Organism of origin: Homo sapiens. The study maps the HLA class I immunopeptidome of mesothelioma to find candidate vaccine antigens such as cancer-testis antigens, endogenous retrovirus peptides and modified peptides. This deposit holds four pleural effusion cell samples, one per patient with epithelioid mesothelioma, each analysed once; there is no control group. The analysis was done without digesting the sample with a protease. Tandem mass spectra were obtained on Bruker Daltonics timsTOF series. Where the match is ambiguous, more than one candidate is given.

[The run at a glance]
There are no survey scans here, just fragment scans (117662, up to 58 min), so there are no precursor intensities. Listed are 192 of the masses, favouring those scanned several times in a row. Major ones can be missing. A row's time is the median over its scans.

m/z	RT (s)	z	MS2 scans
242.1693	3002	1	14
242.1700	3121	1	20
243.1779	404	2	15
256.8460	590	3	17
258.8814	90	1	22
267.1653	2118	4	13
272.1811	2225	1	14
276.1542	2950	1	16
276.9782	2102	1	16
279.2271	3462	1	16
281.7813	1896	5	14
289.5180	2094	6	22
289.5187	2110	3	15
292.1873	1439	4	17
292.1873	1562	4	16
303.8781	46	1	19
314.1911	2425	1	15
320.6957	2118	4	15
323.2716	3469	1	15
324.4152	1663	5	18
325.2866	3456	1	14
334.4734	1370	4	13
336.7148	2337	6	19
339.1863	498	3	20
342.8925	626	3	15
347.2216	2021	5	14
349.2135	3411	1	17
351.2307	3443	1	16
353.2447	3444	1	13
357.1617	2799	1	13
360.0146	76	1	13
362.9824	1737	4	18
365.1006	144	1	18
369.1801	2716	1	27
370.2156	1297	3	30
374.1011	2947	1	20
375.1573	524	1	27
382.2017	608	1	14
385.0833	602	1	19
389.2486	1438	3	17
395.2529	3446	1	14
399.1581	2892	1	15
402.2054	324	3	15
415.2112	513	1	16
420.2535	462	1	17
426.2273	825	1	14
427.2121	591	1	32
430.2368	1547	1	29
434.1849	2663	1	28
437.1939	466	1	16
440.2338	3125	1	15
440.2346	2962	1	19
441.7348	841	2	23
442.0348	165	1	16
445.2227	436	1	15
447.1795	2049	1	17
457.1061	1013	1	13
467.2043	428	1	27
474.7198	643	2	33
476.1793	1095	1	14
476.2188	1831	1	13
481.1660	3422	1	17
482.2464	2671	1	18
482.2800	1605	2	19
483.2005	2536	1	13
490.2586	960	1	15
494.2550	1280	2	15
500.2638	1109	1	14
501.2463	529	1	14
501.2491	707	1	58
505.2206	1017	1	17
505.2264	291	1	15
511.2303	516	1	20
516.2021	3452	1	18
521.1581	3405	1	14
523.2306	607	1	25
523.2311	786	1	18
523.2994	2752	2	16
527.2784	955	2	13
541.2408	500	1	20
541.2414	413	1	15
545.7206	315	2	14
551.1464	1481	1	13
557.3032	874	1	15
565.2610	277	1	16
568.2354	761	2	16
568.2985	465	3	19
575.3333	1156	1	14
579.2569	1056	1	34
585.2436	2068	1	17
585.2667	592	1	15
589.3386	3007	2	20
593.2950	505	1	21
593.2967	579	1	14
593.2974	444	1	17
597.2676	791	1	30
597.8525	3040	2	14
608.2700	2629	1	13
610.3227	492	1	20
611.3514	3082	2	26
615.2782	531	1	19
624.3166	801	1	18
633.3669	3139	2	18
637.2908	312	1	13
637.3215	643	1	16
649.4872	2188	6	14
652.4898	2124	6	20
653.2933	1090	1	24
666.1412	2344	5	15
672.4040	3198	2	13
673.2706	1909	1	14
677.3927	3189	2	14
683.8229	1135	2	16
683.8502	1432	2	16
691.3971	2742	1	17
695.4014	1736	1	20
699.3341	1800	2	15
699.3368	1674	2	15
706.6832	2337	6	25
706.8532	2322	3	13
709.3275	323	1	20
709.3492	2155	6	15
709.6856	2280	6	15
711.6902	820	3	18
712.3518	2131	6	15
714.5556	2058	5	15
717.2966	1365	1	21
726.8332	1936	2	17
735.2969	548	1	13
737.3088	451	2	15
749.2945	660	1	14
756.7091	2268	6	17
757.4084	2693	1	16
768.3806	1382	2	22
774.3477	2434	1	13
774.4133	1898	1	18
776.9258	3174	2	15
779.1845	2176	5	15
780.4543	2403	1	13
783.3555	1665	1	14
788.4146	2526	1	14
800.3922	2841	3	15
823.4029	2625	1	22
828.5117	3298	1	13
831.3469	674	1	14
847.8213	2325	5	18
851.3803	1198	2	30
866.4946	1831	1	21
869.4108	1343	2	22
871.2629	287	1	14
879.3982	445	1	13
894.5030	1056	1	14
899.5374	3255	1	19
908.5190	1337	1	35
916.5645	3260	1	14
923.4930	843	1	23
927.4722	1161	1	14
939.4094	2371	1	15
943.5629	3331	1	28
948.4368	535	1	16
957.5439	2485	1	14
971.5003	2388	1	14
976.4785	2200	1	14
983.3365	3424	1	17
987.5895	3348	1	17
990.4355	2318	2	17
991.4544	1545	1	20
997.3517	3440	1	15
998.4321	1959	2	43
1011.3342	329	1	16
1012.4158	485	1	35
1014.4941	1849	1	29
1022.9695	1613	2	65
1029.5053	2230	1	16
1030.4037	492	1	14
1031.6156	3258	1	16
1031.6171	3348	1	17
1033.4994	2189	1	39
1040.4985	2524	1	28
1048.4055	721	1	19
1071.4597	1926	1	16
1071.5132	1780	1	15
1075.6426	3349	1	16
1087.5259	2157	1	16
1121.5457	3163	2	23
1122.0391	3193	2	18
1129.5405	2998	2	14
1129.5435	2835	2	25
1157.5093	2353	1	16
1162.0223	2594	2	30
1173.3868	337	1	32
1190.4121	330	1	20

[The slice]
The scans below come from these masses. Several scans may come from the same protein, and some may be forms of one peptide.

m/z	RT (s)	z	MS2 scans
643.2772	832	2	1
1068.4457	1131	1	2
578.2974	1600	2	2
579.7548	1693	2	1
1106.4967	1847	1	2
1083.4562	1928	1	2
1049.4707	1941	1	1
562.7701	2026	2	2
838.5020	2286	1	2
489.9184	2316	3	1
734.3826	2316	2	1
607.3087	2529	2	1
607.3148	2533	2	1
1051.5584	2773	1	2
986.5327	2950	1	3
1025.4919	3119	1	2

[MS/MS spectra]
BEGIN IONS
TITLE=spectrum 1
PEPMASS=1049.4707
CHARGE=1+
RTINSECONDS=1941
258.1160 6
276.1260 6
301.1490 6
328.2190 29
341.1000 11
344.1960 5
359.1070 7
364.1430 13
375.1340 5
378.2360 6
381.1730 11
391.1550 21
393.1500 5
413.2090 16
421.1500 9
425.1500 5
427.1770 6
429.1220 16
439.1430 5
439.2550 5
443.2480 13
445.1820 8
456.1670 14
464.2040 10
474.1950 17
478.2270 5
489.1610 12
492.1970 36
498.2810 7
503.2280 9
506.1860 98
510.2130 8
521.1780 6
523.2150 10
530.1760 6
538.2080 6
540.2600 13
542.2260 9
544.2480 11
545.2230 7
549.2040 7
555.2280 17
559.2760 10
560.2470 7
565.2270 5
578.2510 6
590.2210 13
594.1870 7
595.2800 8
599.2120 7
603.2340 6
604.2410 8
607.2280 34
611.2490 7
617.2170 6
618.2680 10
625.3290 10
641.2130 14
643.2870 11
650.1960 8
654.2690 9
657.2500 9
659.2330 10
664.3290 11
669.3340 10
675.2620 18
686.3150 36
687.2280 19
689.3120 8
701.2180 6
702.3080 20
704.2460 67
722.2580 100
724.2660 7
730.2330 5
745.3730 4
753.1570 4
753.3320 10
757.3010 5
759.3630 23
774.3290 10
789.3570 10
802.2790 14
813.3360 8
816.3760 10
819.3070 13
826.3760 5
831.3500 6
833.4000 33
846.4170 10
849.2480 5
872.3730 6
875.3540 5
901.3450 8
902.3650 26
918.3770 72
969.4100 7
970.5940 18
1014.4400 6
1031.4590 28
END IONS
Leading candidate: SEFQDDPVL (99%)
Source protein: Proline and serine-rich protein 3 (PROSER3, Q2NL68)
Fragment assignments: y3 328.2190, y4 443.2480, y6 686.3150, y7 833.4000, b3 364.1430, b4 492.1970, b5 607.2280, b6 722.2580, b7 819.3070, b8 918.3770, y5-H2O 540.2600, y7-NH3 816.3760, b4-H2O 474.1950, b5-NH3 590.2210, b6-H2O 704.2460, b7-NH3 802.2790, b8-NH3 901.3450, a4 464.2040, precursor-H2O 1031.4590, internal FQ 276.1260, internal FQD 391.1550, internal DDPV 427.1770, internal QDDP 456.1670, internal FQDD 506.1860

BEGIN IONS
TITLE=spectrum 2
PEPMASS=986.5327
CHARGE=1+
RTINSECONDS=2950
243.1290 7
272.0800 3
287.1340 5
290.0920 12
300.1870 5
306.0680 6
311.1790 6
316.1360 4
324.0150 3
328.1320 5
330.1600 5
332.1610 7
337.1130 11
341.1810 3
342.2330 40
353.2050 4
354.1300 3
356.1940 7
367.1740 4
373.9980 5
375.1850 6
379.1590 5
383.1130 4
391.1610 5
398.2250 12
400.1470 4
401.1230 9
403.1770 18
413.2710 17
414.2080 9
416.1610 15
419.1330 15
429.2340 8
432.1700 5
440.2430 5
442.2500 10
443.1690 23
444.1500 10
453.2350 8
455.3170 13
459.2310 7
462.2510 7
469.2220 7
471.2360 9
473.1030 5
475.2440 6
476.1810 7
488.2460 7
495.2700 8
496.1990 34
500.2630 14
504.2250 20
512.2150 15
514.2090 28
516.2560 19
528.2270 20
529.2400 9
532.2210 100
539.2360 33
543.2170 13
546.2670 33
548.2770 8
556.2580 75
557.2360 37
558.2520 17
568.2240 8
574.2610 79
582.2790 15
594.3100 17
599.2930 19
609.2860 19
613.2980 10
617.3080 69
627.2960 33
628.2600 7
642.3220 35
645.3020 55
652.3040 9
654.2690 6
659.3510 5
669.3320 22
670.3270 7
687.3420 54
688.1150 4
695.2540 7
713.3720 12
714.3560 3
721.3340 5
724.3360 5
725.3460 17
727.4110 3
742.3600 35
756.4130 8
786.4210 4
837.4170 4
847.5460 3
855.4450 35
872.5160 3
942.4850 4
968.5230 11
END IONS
Leading candidate: IESSDLPLL (85%); SSEVELPLL (10%)
Source protein: Folliculin-interacting protein 1 (FNIP1, Q8TF40)
Fragment assignments, taking the likeliest candidate: y3 342.2330, y4 455.3170, b2 243.1290, b3 330.1600, b5 532.2210, b6 645.3020, b7 742.3600, b8 855.4450, b5-H2O 514.2090, b6-H2O 627.2960, b7-H2O 724.3360, b8-H2O 837.4170, a5 504.2250, a6 617.3080, a7 714.3560, precursor-H2O 968.5230, internal SSD-H2O 272.0800, internal SSD 290.0920, internal SSDL 403.1770, internal ESSD 419.1330

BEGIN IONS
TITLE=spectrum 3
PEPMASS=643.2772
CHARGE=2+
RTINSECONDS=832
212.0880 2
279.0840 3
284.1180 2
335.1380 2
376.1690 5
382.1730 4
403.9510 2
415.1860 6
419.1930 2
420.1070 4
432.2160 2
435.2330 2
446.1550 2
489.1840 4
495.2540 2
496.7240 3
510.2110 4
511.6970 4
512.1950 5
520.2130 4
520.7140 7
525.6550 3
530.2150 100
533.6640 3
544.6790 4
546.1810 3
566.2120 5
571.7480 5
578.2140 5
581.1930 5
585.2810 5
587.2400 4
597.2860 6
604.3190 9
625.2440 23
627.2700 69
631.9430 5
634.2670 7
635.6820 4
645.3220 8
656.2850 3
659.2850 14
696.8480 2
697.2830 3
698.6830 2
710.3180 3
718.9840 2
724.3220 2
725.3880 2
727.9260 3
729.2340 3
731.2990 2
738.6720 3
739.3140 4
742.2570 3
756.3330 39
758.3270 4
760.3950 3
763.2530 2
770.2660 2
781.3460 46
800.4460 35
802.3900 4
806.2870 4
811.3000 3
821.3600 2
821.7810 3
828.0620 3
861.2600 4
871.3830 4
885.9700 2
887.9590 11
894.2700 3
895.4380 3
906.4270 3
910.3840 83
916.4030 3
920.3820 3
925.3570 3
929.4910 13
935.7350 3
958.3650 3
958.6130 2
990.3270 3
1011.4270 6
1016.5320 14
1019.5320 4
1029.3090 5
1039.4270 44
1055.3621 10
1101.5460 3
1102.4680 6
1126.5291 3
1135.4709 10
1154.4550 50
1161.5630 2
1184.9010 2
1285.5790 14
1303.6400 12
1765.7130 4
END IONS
Leading candidate: REEDPPGEEDL (99%)
Source protein: Carbonic anhydrase 9 (CA9, Q16790)
Fragment assignments: y3 376.1690, y6 659.2850, y7 756.3330, b4 530.2150, b5 627.2700, b6 724.3220, b7 781.3460, b8 910.3840, b9 1039.4270, b9++ 520.2130, b10 1154.4550, b7-H2O++ 382.1730, a9 1011.4270, precursor-H2O++ 634.2670, internal PGE 284.1180, internal PPGEE 510.2110, internal PPGEED 625.2440

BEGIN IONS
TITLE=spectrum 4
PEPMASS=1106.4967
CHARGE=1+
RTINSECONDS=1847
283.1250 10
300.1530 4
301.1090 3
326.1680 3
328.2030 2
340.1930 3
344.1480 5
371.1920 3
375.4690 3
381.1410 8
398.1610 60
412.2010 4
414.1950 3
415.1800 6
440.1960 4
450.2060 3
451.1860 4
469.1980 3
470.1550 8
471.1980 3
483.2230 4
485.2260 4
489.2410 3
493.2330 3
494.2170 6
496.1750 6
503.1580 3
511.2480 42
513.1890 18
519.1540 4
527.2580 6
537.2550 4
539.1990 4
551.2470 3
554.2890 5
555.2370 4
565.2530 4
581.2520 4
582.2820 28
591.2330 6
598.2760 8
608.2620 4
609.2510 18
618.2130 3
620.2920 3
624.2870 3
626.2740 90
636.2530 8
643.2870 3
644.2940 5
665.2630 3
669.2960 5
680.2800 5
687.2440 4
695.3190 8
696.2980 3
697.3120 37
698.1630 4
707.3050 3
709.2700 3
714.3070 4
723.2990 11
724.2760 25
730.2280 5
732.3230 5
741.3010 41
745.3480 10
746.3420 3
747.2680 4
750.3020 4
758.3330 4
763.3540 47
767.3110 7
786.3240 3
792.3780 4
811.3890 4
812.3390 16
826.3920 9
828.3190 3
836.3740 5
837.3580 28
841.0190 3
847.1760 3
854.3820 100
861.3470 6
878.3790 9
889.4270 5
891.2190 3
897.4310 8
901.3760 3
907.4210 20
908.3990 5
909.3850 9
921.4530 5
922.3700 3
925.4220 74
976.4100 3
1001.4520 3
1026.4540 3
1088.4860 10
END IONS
Leading candidate: DLDPNADLAY (99%)
Source protein: Unconventional myosin-Vb (MYO5B, Q9ULV0)
Fragment assignments: y7 763.3540, y8 878.3790, b3 344.1480, b5 555.2370, b6 626.2740, b7 741.3010, b8 854.3820, b9 925.4220, y7-H2O 745.3480, y8-NH3 861.3470, b6-H2O 608.2620, b6-NH3 609.2510, b7-H2O 723.2990, b7-NH3 724.2760, b8-H2O 836.3740, b8-NH3 837.3580, b9-H2O 907.4210, b9-NH3 908.3990, a6 598.2760, a8 826.3920, a9 897.4310, precursor-H2O 1088.4860, internal ADL 300.1530, internal NAD 301.1090, internal LDP 326.1680, internal ADLA 371.1920, internal DPNA 398.1610, internal NADL 414.1950, internal PNADL 511.2480, internal PNADLA 582.2820, y7-H2O 13C 746.3420

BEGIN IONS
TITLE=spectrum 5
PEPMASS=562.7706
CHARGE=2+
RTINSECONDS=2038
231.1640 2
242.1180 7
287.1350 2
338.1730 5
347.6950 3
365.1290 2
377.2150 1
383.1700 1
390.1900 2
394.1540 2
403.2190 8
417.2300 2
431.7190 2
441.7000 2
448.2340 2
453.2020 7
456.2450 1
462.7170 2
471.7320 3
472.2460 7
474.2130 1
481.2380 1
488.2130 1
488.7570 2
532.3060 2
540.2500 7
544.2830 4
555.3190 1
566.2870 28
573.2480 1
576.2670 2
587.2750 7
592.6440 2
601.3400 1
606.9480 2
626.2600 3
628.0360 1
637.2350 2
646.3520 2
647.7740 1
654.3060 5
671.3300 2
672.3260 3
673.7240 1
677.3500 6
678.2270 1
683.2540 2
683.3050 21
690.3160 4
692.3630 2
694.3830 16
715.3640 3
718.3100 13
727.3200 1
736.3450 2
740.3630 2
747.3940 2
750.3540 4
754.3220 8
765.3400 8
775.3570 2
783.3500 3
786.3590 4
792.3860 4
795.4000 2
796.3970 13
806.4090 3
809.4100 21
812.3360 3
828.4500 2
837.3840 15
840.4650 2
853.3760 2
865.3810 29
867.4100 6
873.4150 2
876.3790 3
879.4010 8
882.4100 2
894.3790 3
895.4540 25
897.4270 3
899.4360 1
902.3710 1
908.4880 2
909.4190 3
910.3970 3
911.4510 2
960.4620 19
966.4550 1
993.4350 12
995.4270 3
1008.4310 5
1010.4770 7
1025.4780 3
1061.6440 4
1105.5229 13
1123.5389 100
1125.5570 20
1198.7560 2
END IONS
Leading candidate: VESRDMFQL (99%)
Source protein: Phosphatidylinositol-3,5-bisphosphate 3-phosphatase MTMR4 (MTMR4, Q9NYA4)
Fragment assignments: y6 809.4100, y8 1025.4780, b4 472.2460, b5 587.2750, b6 718.3100, b7 865.3810, b8 993.4350, y3-NH3 390.1900, y6-NH3 792.3860, y7-NH3 879.4010, y8-NH3 1008.4310, b8-H2O++ 488.2130, a6 690.3160, a7 837.3840

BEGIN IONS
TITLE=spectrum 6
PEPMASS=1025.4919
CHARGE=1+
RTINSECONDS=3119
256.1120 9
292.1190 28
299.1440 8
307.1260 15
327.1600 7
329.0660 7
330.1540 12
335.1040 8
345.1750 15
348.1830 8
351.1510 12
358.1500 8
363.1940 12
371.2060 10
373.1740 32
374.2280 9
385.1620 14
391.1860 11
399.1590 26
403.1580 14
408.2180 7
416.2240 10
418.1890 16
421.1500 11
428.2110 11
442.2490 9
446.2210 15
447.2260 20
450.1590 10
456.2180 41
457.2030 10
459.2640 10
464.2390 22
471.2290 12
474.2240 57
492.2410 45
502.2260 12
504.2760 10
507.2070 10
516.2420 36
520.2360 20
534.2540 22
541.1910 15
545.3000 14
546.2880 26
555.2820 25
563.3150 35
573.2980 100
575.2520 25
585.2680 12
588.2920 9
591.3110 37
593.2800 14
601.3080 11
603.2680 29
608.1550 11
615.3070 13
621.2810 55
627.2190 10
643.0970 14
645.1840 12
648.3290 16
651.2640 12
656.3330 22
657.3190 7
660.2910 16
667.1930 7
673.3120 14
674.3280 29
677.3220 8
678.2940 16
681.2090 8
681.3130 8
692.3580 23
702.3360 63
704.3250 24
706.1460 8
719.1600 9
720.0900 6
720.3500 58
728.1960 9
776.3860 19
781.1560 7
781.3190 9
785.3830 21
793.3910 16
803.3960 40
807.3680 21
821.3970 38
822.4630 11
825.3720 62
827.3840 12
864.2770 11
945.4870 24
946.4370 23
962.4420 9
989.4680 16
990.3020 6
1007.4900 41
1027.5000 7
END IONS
Leading candidate: SLFGSVETW (99%)
Source protein: Heme-binding protein 1 (HEBP1, Q9NRV9)
Fragment assignments: y4 534.2540, y5 621.2810, y6 678.2940, y7 825.3720, b3 348.1830, b5 492.2410, b6 591.3110, b7 720.3500, b8 821.3970, y4-H2O 516.2420, y5-H2O 603.2680, y6-H2O 660.2910, y7-H2O 807.3680, b5-H2O 474.2240, b6-H2O 573.2980, b7-H2O 702.3360, b8-H2O 803.3960, a5 464.2390, a6 563.3150, a7 692.3580, a8 793.3910, precursor-H2O 1007.4900, internal GSVE 373.1740

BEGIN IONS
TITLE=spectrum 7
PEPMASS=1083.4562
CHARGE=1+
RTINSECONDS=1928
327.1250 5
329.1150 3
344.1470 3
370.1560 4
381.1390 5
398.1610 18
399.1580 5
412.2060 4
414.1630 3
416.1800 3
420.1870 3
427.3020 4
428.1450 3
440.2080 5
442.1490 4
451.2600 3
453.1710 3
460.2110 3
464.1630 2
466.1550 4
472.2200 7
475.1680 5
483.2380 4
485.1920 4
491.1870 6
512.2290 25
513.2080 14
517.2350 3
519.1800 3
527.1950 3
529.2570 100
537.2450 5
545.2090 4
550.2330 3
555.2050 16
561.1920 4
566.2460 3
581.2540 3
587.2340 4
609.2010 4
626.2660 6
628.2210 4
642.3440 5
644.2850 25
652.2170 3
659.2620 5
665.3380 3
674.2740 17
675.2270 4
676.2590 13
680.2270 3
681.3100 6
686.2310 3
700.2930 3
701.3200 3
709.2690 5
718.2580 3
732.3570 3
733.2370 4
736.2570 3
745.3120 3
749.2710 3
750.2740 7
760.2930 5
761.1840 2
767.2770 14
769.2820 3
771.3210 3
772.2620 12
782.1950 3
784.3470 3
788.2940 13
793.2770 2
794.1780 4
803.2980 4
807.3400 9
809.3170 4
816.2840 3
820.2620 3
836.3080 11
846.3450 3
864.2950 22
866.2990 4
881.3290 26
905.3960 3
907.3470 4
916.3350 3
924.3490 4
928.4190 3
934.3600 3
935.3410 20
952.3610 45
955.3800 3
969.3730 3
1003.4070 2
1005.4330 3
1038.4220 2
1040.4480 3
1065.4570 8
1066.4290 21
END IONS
Leading candidate: FEYDPDNAL (99%)
Source protein: DNA-directed RNA polymerase II subunit RPB3 (POLR2C, P19387)
Fragment assignments: y5 529.2570, y6 644.2850, y7 807.3400, b4 555.2050, b6 767.2770, b7 881.3290, b8 952.3610, y5-NH3 512.2290, y6-H2O 626.2660, b6-H2O 749.2710, b7-NH3 864.2950, b8-H2O 934.3600, b8-NH3 935.3410, precursor-H2O 1065.4570, precursor-NH3 1066.4290, internal PDN 327.1250, internal PDNA 398.1610, internal DPDN 442.1490, internal PDNA 13C 399.1580

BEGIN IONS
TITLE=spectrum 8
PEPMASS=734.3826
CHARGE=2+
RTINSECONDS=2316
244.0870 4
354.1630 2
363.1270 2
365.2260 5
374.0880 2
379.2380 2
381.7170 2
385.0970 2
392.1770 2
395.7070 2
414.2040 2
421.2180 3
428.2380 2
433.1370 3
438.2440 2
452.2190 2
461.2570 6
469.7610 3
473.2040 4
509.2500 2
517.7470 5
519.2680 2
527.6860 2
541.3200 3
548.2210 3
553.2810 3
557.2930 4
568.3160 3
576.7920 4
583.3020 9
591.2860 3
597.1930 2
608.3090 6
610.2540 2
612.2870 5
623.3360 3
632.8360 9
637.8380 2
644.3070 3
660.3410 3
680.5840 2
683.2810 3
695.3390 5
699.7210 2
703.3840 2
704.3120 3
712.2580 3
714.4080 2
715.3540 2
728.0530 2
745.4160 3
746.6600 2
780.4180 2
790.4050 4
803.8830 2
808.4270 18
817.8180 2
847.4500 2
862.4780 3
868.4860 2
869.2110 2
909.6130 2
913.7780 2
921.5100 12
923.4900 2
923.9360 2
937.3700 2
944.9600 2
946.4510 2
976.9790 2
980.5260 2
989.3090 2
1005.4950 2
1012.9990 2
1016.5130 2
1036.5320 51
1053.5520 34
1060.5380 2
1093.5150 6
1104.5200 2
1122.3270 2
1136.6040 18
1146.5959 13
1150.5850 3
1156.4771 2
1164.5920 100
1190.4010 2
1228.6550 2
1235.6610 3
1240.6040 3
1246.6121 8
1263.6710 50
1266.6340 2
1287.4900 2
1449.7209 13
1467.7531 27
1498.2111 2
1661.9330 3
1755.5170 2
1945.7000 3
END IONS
Leading candidate: KVHNESILDQVW (99%)
Source protein: Cell growth-regulating nucleolar protein (LYAR, Q9NX58)
Fragment assignments: y5 660.3410, y10 1240.6040, b3 365.2260, b5 608.3090, b6 695.3390, b7 808.4270, b8 921.5100, b8++ 461.2570, b9 1036.5320, b10 1164.5920, b11 1263.6710, y3-H2O 414.2040, y10-NH3++ 612.2870, b5-NH3 591.2860, b7-H2O 790.4050, b7-H2O++ 395.7070, b10-H2O 1146.5959, b11-H2O++ 623.3360, a10 1136.6040, a11 1235.6610, precursor 1467.7531, internal NE 244.0870

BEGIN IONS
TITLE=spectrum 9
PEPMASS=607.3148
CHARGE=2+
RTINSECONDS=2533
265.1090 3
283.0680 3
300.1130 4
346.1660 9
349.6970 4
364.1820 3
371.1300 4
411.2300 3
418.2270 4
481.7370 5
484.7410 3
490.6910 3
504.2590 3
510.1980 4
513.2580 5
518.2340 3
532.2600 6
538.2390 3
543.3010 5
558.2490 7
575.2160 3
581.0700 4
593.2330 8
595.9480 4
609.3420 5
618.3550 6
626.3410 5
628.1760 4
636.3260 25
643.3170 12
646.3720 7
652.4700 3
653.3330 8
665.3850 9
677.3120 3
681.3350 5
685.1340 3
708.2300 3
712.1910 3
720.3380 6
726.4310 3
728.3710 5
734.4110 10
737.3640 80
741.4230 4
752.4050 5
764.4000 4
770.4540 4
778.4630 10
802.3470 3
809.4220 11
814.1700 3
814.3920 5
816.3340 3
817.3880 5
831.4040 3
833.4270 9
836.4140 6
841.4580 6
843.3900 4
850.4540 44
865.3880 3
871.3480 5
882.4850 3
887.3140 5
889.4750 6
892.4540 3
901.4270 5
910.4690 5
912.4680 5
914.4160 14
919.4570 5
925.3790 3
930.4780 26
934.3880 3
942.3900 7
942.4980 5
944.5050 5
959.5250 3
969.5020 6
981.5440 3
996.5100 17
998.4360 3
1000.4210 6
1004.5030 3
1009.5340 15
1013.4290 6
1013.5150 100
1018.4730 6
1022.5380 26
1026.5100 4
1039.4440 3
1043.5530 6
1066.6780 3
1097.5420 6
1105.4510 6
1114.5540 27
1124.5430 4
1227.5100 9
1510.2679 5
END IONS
Leading candidate: VTYITRFQW (99%)
Source protein: V-type proton ATPase subunit C 1 (ATP6V1C1, P21283)
Fragment assignments: y5 737.3640, y6 850.4540, y7 1013.5150, y8 1114.5540, b3 364.1820, b6 734.4110, b8 1009.5340, y5-NH3 720.3380, y6-NH3 833.4270, a8 981.5440

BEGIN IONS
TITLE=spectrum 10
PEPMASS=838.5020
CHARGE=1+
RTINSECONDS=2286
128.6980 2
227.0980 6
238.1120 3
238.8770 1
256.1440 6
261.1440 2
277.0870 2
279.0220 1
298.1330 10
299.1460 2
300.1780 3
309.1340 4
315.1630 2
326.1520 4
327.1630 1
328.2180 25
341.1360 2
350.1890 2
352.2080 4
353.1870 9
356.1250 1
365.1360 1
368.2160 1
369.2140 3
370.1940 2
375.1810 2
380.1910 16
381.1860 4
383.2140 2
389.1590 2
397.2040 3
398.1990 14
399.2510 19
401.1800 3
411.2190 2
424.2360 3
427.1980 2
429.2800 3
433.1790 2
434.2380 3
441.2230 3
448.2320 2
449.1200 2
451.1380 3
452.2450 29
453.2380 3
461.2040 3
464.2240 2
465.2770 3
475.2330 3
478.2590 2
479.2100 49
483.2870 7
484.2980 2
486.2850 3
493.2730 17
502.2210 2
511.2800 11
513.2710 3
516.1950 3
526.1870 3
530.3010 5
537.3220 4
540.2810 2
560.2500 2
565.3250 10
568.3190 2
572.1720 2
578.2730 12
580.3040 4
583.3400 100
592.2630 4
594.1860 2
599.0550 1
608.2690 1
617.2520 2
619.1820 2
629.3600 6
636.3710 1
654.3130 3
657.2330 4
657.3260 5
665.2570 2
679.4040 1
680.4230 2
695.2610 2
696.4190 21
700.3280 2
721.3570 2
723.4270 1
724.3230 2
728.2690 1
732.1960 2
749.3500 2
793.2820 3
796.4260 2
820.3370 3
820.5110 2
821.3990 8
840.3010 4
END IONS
Leading candidate: AAIPSAPVL (75%); VGVPSAPVL (20%)
Source protein: YLP motif-containing protein 1 (YLPM1, P49750), if the peptide is right
Fragment assignments, taking the likeliest candidate: y3 328.2180, y4 399.2510, y5 486.2850, y6 583.3400, y7 696.4190, b6 511.2800, y6-H2O 565.3250, b6-H2O 493.2730, a6 483.2870, internal AIPS 369.2140, internal PSAPV 452.2450, a6 13C 484.2980

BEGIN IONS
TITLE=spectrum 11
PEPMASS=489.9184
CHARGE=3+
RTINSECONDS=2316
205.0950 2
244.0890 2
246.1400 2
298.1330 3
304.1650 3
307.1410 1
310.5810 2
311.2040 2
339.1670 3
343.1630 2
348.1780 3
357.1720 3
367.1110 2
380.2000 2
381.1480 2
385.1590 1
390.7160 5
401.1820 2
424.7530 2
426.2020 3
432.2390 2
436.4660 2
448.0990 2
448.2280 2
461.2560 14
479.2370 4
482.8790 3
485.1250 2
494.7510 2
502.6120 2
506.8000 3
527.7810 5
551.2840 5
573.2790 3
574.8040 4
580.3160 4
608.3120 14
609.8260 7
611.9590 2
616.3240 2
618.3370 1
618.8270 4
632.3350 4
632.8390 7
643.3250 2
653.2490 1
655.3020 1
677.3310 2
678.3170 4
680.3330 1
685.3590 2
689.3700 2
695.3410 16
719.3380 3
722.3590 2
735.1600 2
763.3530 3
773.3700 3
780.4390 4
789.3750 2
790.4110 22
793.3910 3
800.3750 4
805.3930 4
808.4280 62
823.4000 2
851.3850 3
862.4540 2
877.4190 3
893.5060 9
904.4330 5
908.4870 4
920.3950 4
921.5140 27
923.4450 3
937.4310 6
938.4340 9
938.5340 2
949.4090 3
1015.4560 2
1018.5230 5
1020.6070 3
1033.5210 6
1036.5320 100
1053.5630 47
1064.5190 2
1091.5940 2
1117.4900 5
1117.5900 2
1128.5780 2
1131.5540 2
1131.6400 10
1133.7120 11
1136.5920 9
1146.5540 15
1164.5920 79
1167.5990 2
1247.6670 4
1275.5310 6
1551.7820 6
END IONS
The same neutral mass as scan 8, in a different charge state and at about the same time. The peaks in common include scan 8's b5, b6, b7, b8, b8++, b9 and b10.
Leading candidate: KVHNESILDQVW (99%)
Source protein: Cell growth-regulating nucleolar protein (LYAR, Q9NX58)
Fragment assignments: y1 205.0950, y2 304.1650, b5 608.3120, b6 695.3410, b6++ 348.1780, b7 808.4280, b8 921.5140, b8++ 461.2560, b9 1036.5320, b10 1164.5920, b11++ 632.3350, b6-H2O 677.3310, b6-NH3 678.3170, b6-H2O++ 339.1670, b7-H2O 790.4110, b9-H2O 1018.5230, a5 580.3160, a7 780.4390, a8 893.5060, a10 1136.5920, internal NE 244.0890, internal DQV 343.1630, internal LDQ 357.1720, internal HNE 381.1480

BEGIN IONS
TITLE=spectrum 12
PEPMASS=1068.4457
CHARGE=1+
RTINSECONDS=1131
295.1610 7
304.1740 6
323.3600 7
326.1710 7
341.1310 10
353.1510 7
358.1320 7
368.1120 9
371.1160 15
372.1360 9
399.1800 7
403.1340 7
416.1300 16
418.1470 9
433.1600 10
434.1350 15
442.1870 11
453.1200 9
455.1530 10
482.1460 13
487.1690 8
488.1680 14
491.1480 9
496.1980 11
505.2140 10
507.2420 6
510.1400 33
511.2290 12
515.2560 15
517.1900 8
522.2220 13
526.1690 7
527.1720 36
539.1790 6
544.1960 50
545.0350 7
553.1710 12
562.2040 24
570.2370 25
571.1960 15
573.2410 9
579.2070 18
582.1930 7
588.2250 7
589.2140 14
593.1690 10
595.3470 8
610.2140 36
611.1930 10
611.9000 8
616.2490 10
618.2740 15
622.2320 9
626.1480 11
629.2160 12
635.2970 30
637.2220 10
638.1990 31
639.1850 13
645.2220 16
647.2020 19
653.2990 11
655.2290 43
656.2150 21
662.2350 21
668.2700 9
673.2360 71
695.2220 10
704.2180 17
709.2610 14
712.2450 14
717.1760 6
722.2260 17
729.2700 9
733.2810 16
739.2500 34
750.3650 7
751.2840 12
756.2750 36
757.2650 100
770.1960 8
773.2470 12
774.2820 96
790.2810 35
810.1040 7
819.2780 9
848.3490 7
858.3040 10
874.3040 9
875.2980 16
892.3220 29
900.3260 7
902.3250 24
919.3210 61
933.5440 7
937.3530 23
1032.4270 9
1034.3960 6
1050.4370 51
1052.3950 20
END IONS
Leading candidate: GEDNQETYL (99%)
Source protein: Serine/threonine-protein kinase 17B (STK17B, O94768)
Fragment assignments: y2 295.1610, y5 653.2990, b4 416.1300, b5 544.1960, b6 673.2360, b7 774.2820, b8 937.3530, y4-H2O 507.2420, y5-H2O 635.2970, b5-NH3 527.1720, b6-H2O 655.2290, b6-NH3 656.2150, b7-H2O 756.2750, b7-NH3 757.2650, b8-H2O 919.3210, precursor-H2O 1050.4370, internal DNQ 358.1320, internal EDNQ 487.1690, internal QETY 522.2220

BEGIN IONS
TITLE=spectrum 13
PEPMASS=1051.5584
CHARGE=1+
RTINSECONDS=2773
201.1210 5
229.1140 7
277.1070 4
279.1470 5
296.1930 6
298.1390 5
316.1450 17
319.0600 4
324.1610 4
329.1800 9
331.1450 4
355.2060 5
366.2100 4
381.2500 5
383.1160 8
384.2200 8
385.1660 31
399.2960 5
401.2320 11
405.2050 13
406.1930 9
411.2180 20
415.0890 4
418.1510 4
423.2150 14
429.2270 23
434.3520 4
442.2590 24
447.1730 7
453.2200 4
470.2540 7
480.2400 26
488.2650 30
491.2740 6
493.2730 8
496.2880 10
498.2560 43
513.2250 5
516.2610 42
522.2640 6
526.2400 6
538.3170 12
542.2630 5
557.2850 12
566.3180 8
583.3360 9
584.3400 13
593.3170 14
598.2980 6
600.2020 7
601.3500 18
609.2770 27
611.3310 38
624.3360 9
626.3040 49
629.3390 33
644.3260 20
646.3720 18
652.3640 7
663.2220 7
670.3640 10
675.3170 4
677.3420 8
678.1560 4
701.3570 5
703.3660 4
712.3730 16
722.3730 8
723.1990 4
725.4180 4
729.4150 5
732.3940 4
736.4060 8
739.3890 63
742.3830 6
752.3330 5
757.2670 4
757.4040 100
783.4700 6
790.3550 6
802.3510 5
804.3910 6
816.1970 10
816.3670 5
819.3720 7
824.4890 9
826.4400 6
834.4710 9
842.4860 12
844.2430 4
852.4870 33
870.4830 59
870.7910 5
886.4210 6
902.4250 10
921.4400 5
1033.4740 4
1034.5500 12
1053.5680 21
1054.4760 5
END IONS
Leading candidate: LSDLSIQIY (99%)
Source protein: Unconventional myosin-Vb (MYO5B, Q9ULV0)
Fragment assignments: y3 423.2150, y6 736.4060, b2 201.1210, b3 316.1450, b4 429.2270, b5 516.2610, b6 629.3390, b7 757.4040, b8 870.4830, y3-H2O 405.2050, y8-NH3 921.4400, b4-H2O 411.2180, b5-H2O 498.2560, b6-H2O 611.3310, b7-H2O 739.3890, b8-H2O 852.4870, a4 401.2320, a5 488.2650, a6 601.3500, a8 842.4860, precursor-NH3 1034.5500, internal DL 229.1140, internal SIQ 329.1800, internal LSIQ 442.2590

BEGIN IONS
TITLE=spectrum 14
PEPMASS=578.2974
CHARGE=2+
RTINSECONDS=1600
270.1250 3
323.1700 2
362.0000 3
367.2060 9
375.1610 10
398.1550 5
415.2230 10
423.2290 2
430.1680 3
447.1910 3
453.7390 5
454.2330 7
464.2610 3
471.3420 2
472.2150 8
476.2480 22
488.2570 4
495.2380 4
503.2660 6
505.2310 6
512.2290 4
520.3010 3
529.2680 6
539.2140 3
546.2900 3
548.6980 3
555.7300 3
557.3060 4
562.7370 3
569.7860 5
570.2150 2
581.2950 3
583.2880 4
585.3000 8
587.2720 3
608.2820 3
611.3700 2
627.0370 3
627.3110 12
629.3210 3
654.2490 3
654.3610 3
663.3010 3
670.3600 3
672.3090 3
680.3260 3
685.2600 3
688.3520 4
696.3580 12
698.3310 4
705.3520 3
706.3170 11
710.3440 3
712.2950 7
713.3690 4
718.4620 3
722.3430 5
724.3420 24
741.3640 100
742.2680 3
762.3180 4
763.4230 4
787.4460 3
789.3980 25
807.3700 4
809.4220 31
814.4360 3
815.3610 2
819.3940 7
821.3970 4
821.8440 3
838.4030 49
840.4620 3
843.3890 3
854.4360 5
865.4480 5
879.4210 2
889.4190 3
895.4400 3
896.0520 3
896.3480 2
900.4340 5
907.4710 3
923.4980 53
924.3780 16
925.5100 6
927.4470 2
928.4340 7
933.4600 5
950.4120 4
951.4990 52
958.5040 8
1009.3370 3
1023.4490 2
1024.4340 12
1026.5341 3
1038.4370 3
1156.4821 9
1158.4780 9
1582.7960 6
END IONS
Leading candidate: KTHPYNPLW (99%)
Source protein: Folliculin-interacting protein 1 (FNIP1, Q8TF40) (or a close relative)
Fragment assignments: y3 415.2230, y4 529.2680, y6 789.3980, b3 367.2060, b4 464.2610, b5 627.3110, b6 741.3640, b7 838.4030, b8 951.4990, b8++ 476.2480, y4-NH3 512.2290, y8-H2O++ 505.2310, b6-NH3 724.3420, b7-NH3 821.3970, b8-H2O 933.4600, a6 713.3690, a8 923.4980, precursor-NH3++ 569.7860, internal PYN 375.1610, internal PYNP 472.2150, internal PYNPL 585.3000

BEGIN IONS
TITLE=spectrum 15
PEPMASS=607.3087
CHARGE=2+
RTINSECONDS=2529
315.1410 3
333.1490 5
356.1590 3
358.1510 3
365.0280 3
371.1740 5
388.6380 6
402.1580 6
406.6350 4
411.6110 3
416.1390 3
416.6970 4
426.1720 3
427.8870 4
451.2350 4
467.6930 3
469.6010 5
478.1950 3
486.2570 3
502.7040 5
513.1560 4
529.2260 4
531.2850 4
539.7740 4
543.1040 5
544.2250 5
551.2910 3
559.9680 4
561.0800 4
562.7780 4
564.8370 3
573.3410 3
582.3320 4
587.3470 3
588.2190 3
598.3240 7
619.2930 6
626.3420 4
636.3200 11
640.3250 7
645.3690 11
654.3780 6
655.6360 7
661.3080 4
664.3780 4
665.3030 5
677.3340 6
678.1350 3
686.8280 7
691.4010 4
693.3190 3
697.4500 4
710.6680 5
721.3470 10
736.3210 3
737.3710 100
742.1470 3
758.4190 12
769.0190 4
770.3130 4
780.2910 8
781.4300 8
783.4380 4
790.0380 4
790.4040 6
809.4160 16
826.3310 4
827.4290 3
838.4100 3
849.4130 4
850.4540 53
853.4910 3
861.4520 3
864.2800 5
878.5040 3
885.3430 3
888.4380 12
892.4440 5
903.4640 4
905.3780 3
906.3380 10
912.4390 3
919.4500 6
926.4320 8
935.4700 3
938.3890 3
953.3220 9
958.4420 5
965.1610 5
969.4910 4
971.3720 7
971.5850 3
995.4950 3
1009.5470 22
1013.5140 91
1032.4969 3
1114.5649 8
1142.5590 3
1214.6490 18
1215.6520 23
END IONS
Same precursor as scan 9 and at about the same time. The peaks in common include that scan's b8, y5, y6, y7 and y8.
Leading candidate: VTYITRFQW (90%)
Source protein: V-type proton ATPase subunit C 1 (ATP6V1C1, P21283)
Fragment assignments: y2 333.1490, y4 636.3200, y5 737.3710, y6 850.4540, y7 1013.5140, y8 1114.5649, b8 1009.5470, y2-H2O 315.1410, y4-NH3 619.2930, y7-H2O 995.4950, precursor-H2O++ 598.3240

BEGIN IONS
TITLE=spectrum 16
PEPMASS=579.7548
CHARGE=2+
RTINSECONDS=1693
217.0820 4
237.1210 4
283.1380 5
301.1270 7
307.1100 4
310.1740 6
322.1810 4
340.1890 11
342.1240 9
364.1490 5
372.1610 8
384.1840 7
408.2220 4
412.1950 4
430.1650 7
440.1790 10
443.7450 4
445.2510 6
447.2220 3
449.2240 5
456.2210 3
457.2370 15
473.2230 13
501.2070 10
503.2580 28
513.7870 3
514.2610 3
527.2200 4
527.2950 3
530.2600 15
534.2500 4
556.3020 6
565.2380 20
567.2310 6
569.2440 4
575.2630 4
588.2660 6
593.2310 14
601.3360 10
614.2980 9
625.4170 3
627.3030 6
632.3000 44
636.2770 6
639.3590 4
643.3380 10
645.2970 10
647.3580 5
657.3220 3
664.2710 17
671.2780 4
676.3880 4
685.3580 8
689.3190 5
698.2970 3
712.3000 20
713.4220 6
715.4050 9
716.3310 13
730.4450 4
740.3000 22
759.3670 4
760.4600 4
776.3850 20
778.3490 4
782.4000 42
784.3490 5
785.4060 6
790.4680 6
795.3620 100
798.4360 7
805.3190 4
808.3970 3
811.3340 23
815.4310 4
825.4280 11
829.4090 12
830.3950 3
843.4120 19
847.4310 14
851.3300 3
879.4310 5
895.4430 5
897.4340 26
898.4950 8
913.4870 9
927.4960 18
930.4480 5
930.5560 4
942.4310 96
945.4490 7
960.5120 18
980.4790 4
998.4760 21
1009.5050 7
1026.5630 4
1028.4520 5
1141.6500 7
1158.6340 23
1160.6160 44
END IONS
Leading candidate: SEFYEYHAL (99%)
Source protein: RUN and FYVE domain-containing protein 2 (RUFY2, Q8WXA3)
Fragment assignments: y4 503.2580, y5 632.3000, y6 795.3620, y7 942.4310, b2 217.0820, b3 364.1490, y3-H2O 322.1810, internal YHA 372.1610, internal EYH 430.1650, internal EFY 440.1790, internal EYHA 501.2070, internal YEYH 593.2310

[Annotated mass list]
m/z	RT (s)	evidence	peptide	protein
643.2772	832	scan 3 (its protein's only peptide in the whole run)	REEDPPGEEDL	CA9 (rests on one peptide)
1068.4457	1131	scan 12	GEDNQETYL	STK17B
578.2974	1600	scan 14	KTHPYNPLW	FNIP1 (or a close relative)
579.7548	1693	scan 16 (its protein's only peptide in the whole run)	SEFYEYHAL	RUFY2 (rests on one peptide)
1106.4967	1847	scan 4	DLDPNADLAY	MYO5B
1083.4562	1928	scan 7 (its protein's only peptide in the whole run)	FEYDPDNAL	POLR2C (rests on one peptide)
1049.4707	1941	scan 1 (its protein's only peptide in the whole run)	SEFQDDPVL	PROSER3 (rests on one peptide)
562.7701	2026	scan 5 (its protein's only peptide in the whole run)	VESRDMFQL	MTMR4 (rests on one peptide)
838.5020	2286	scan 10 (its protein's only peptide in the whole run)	AAIPSAPVL (uncertain)	YLPM1, if the peptide is right (rests on one peptide)
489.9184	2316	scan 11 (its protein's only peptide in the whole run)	KVHNESILDQVW	LYAR (rests on one peptide)
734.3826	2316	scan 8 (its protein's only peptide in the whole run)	KVHNESILDQVW	LYAR (rests on one peptide)
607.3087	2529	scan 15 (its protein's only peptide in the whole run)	VTYITRFQW	ATP6V1C1 (rests on one peptide)
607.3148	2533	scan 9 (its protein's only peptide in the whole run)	VTYITRFQW	ATP6V1C1 (rests on one peptide)
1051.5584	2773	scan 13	LSDLSIQIY	MYO5B
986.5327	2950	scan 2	IESSDLPLL	FNIP1
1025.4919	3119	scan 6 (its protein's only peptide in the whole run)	SLFGSVETW	HEBP1 (rests on one peptide)

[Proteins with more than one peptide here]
- Scans 2 and 14: 2 peptides of Folliculin-interacting protein 1 (FNIP1, Q8TF40). These scans cover residues 495-503 and 1142-1150 of its 1166 residues. 1 of the peptides could also come from a close relative.
- Scans 4 and 13: 2 peptides of Unconventional myosin-Vb (MYO5B, Q9ULV0). These scans cover residues 1188-1197 and 1594-1602 of its 1848 residues.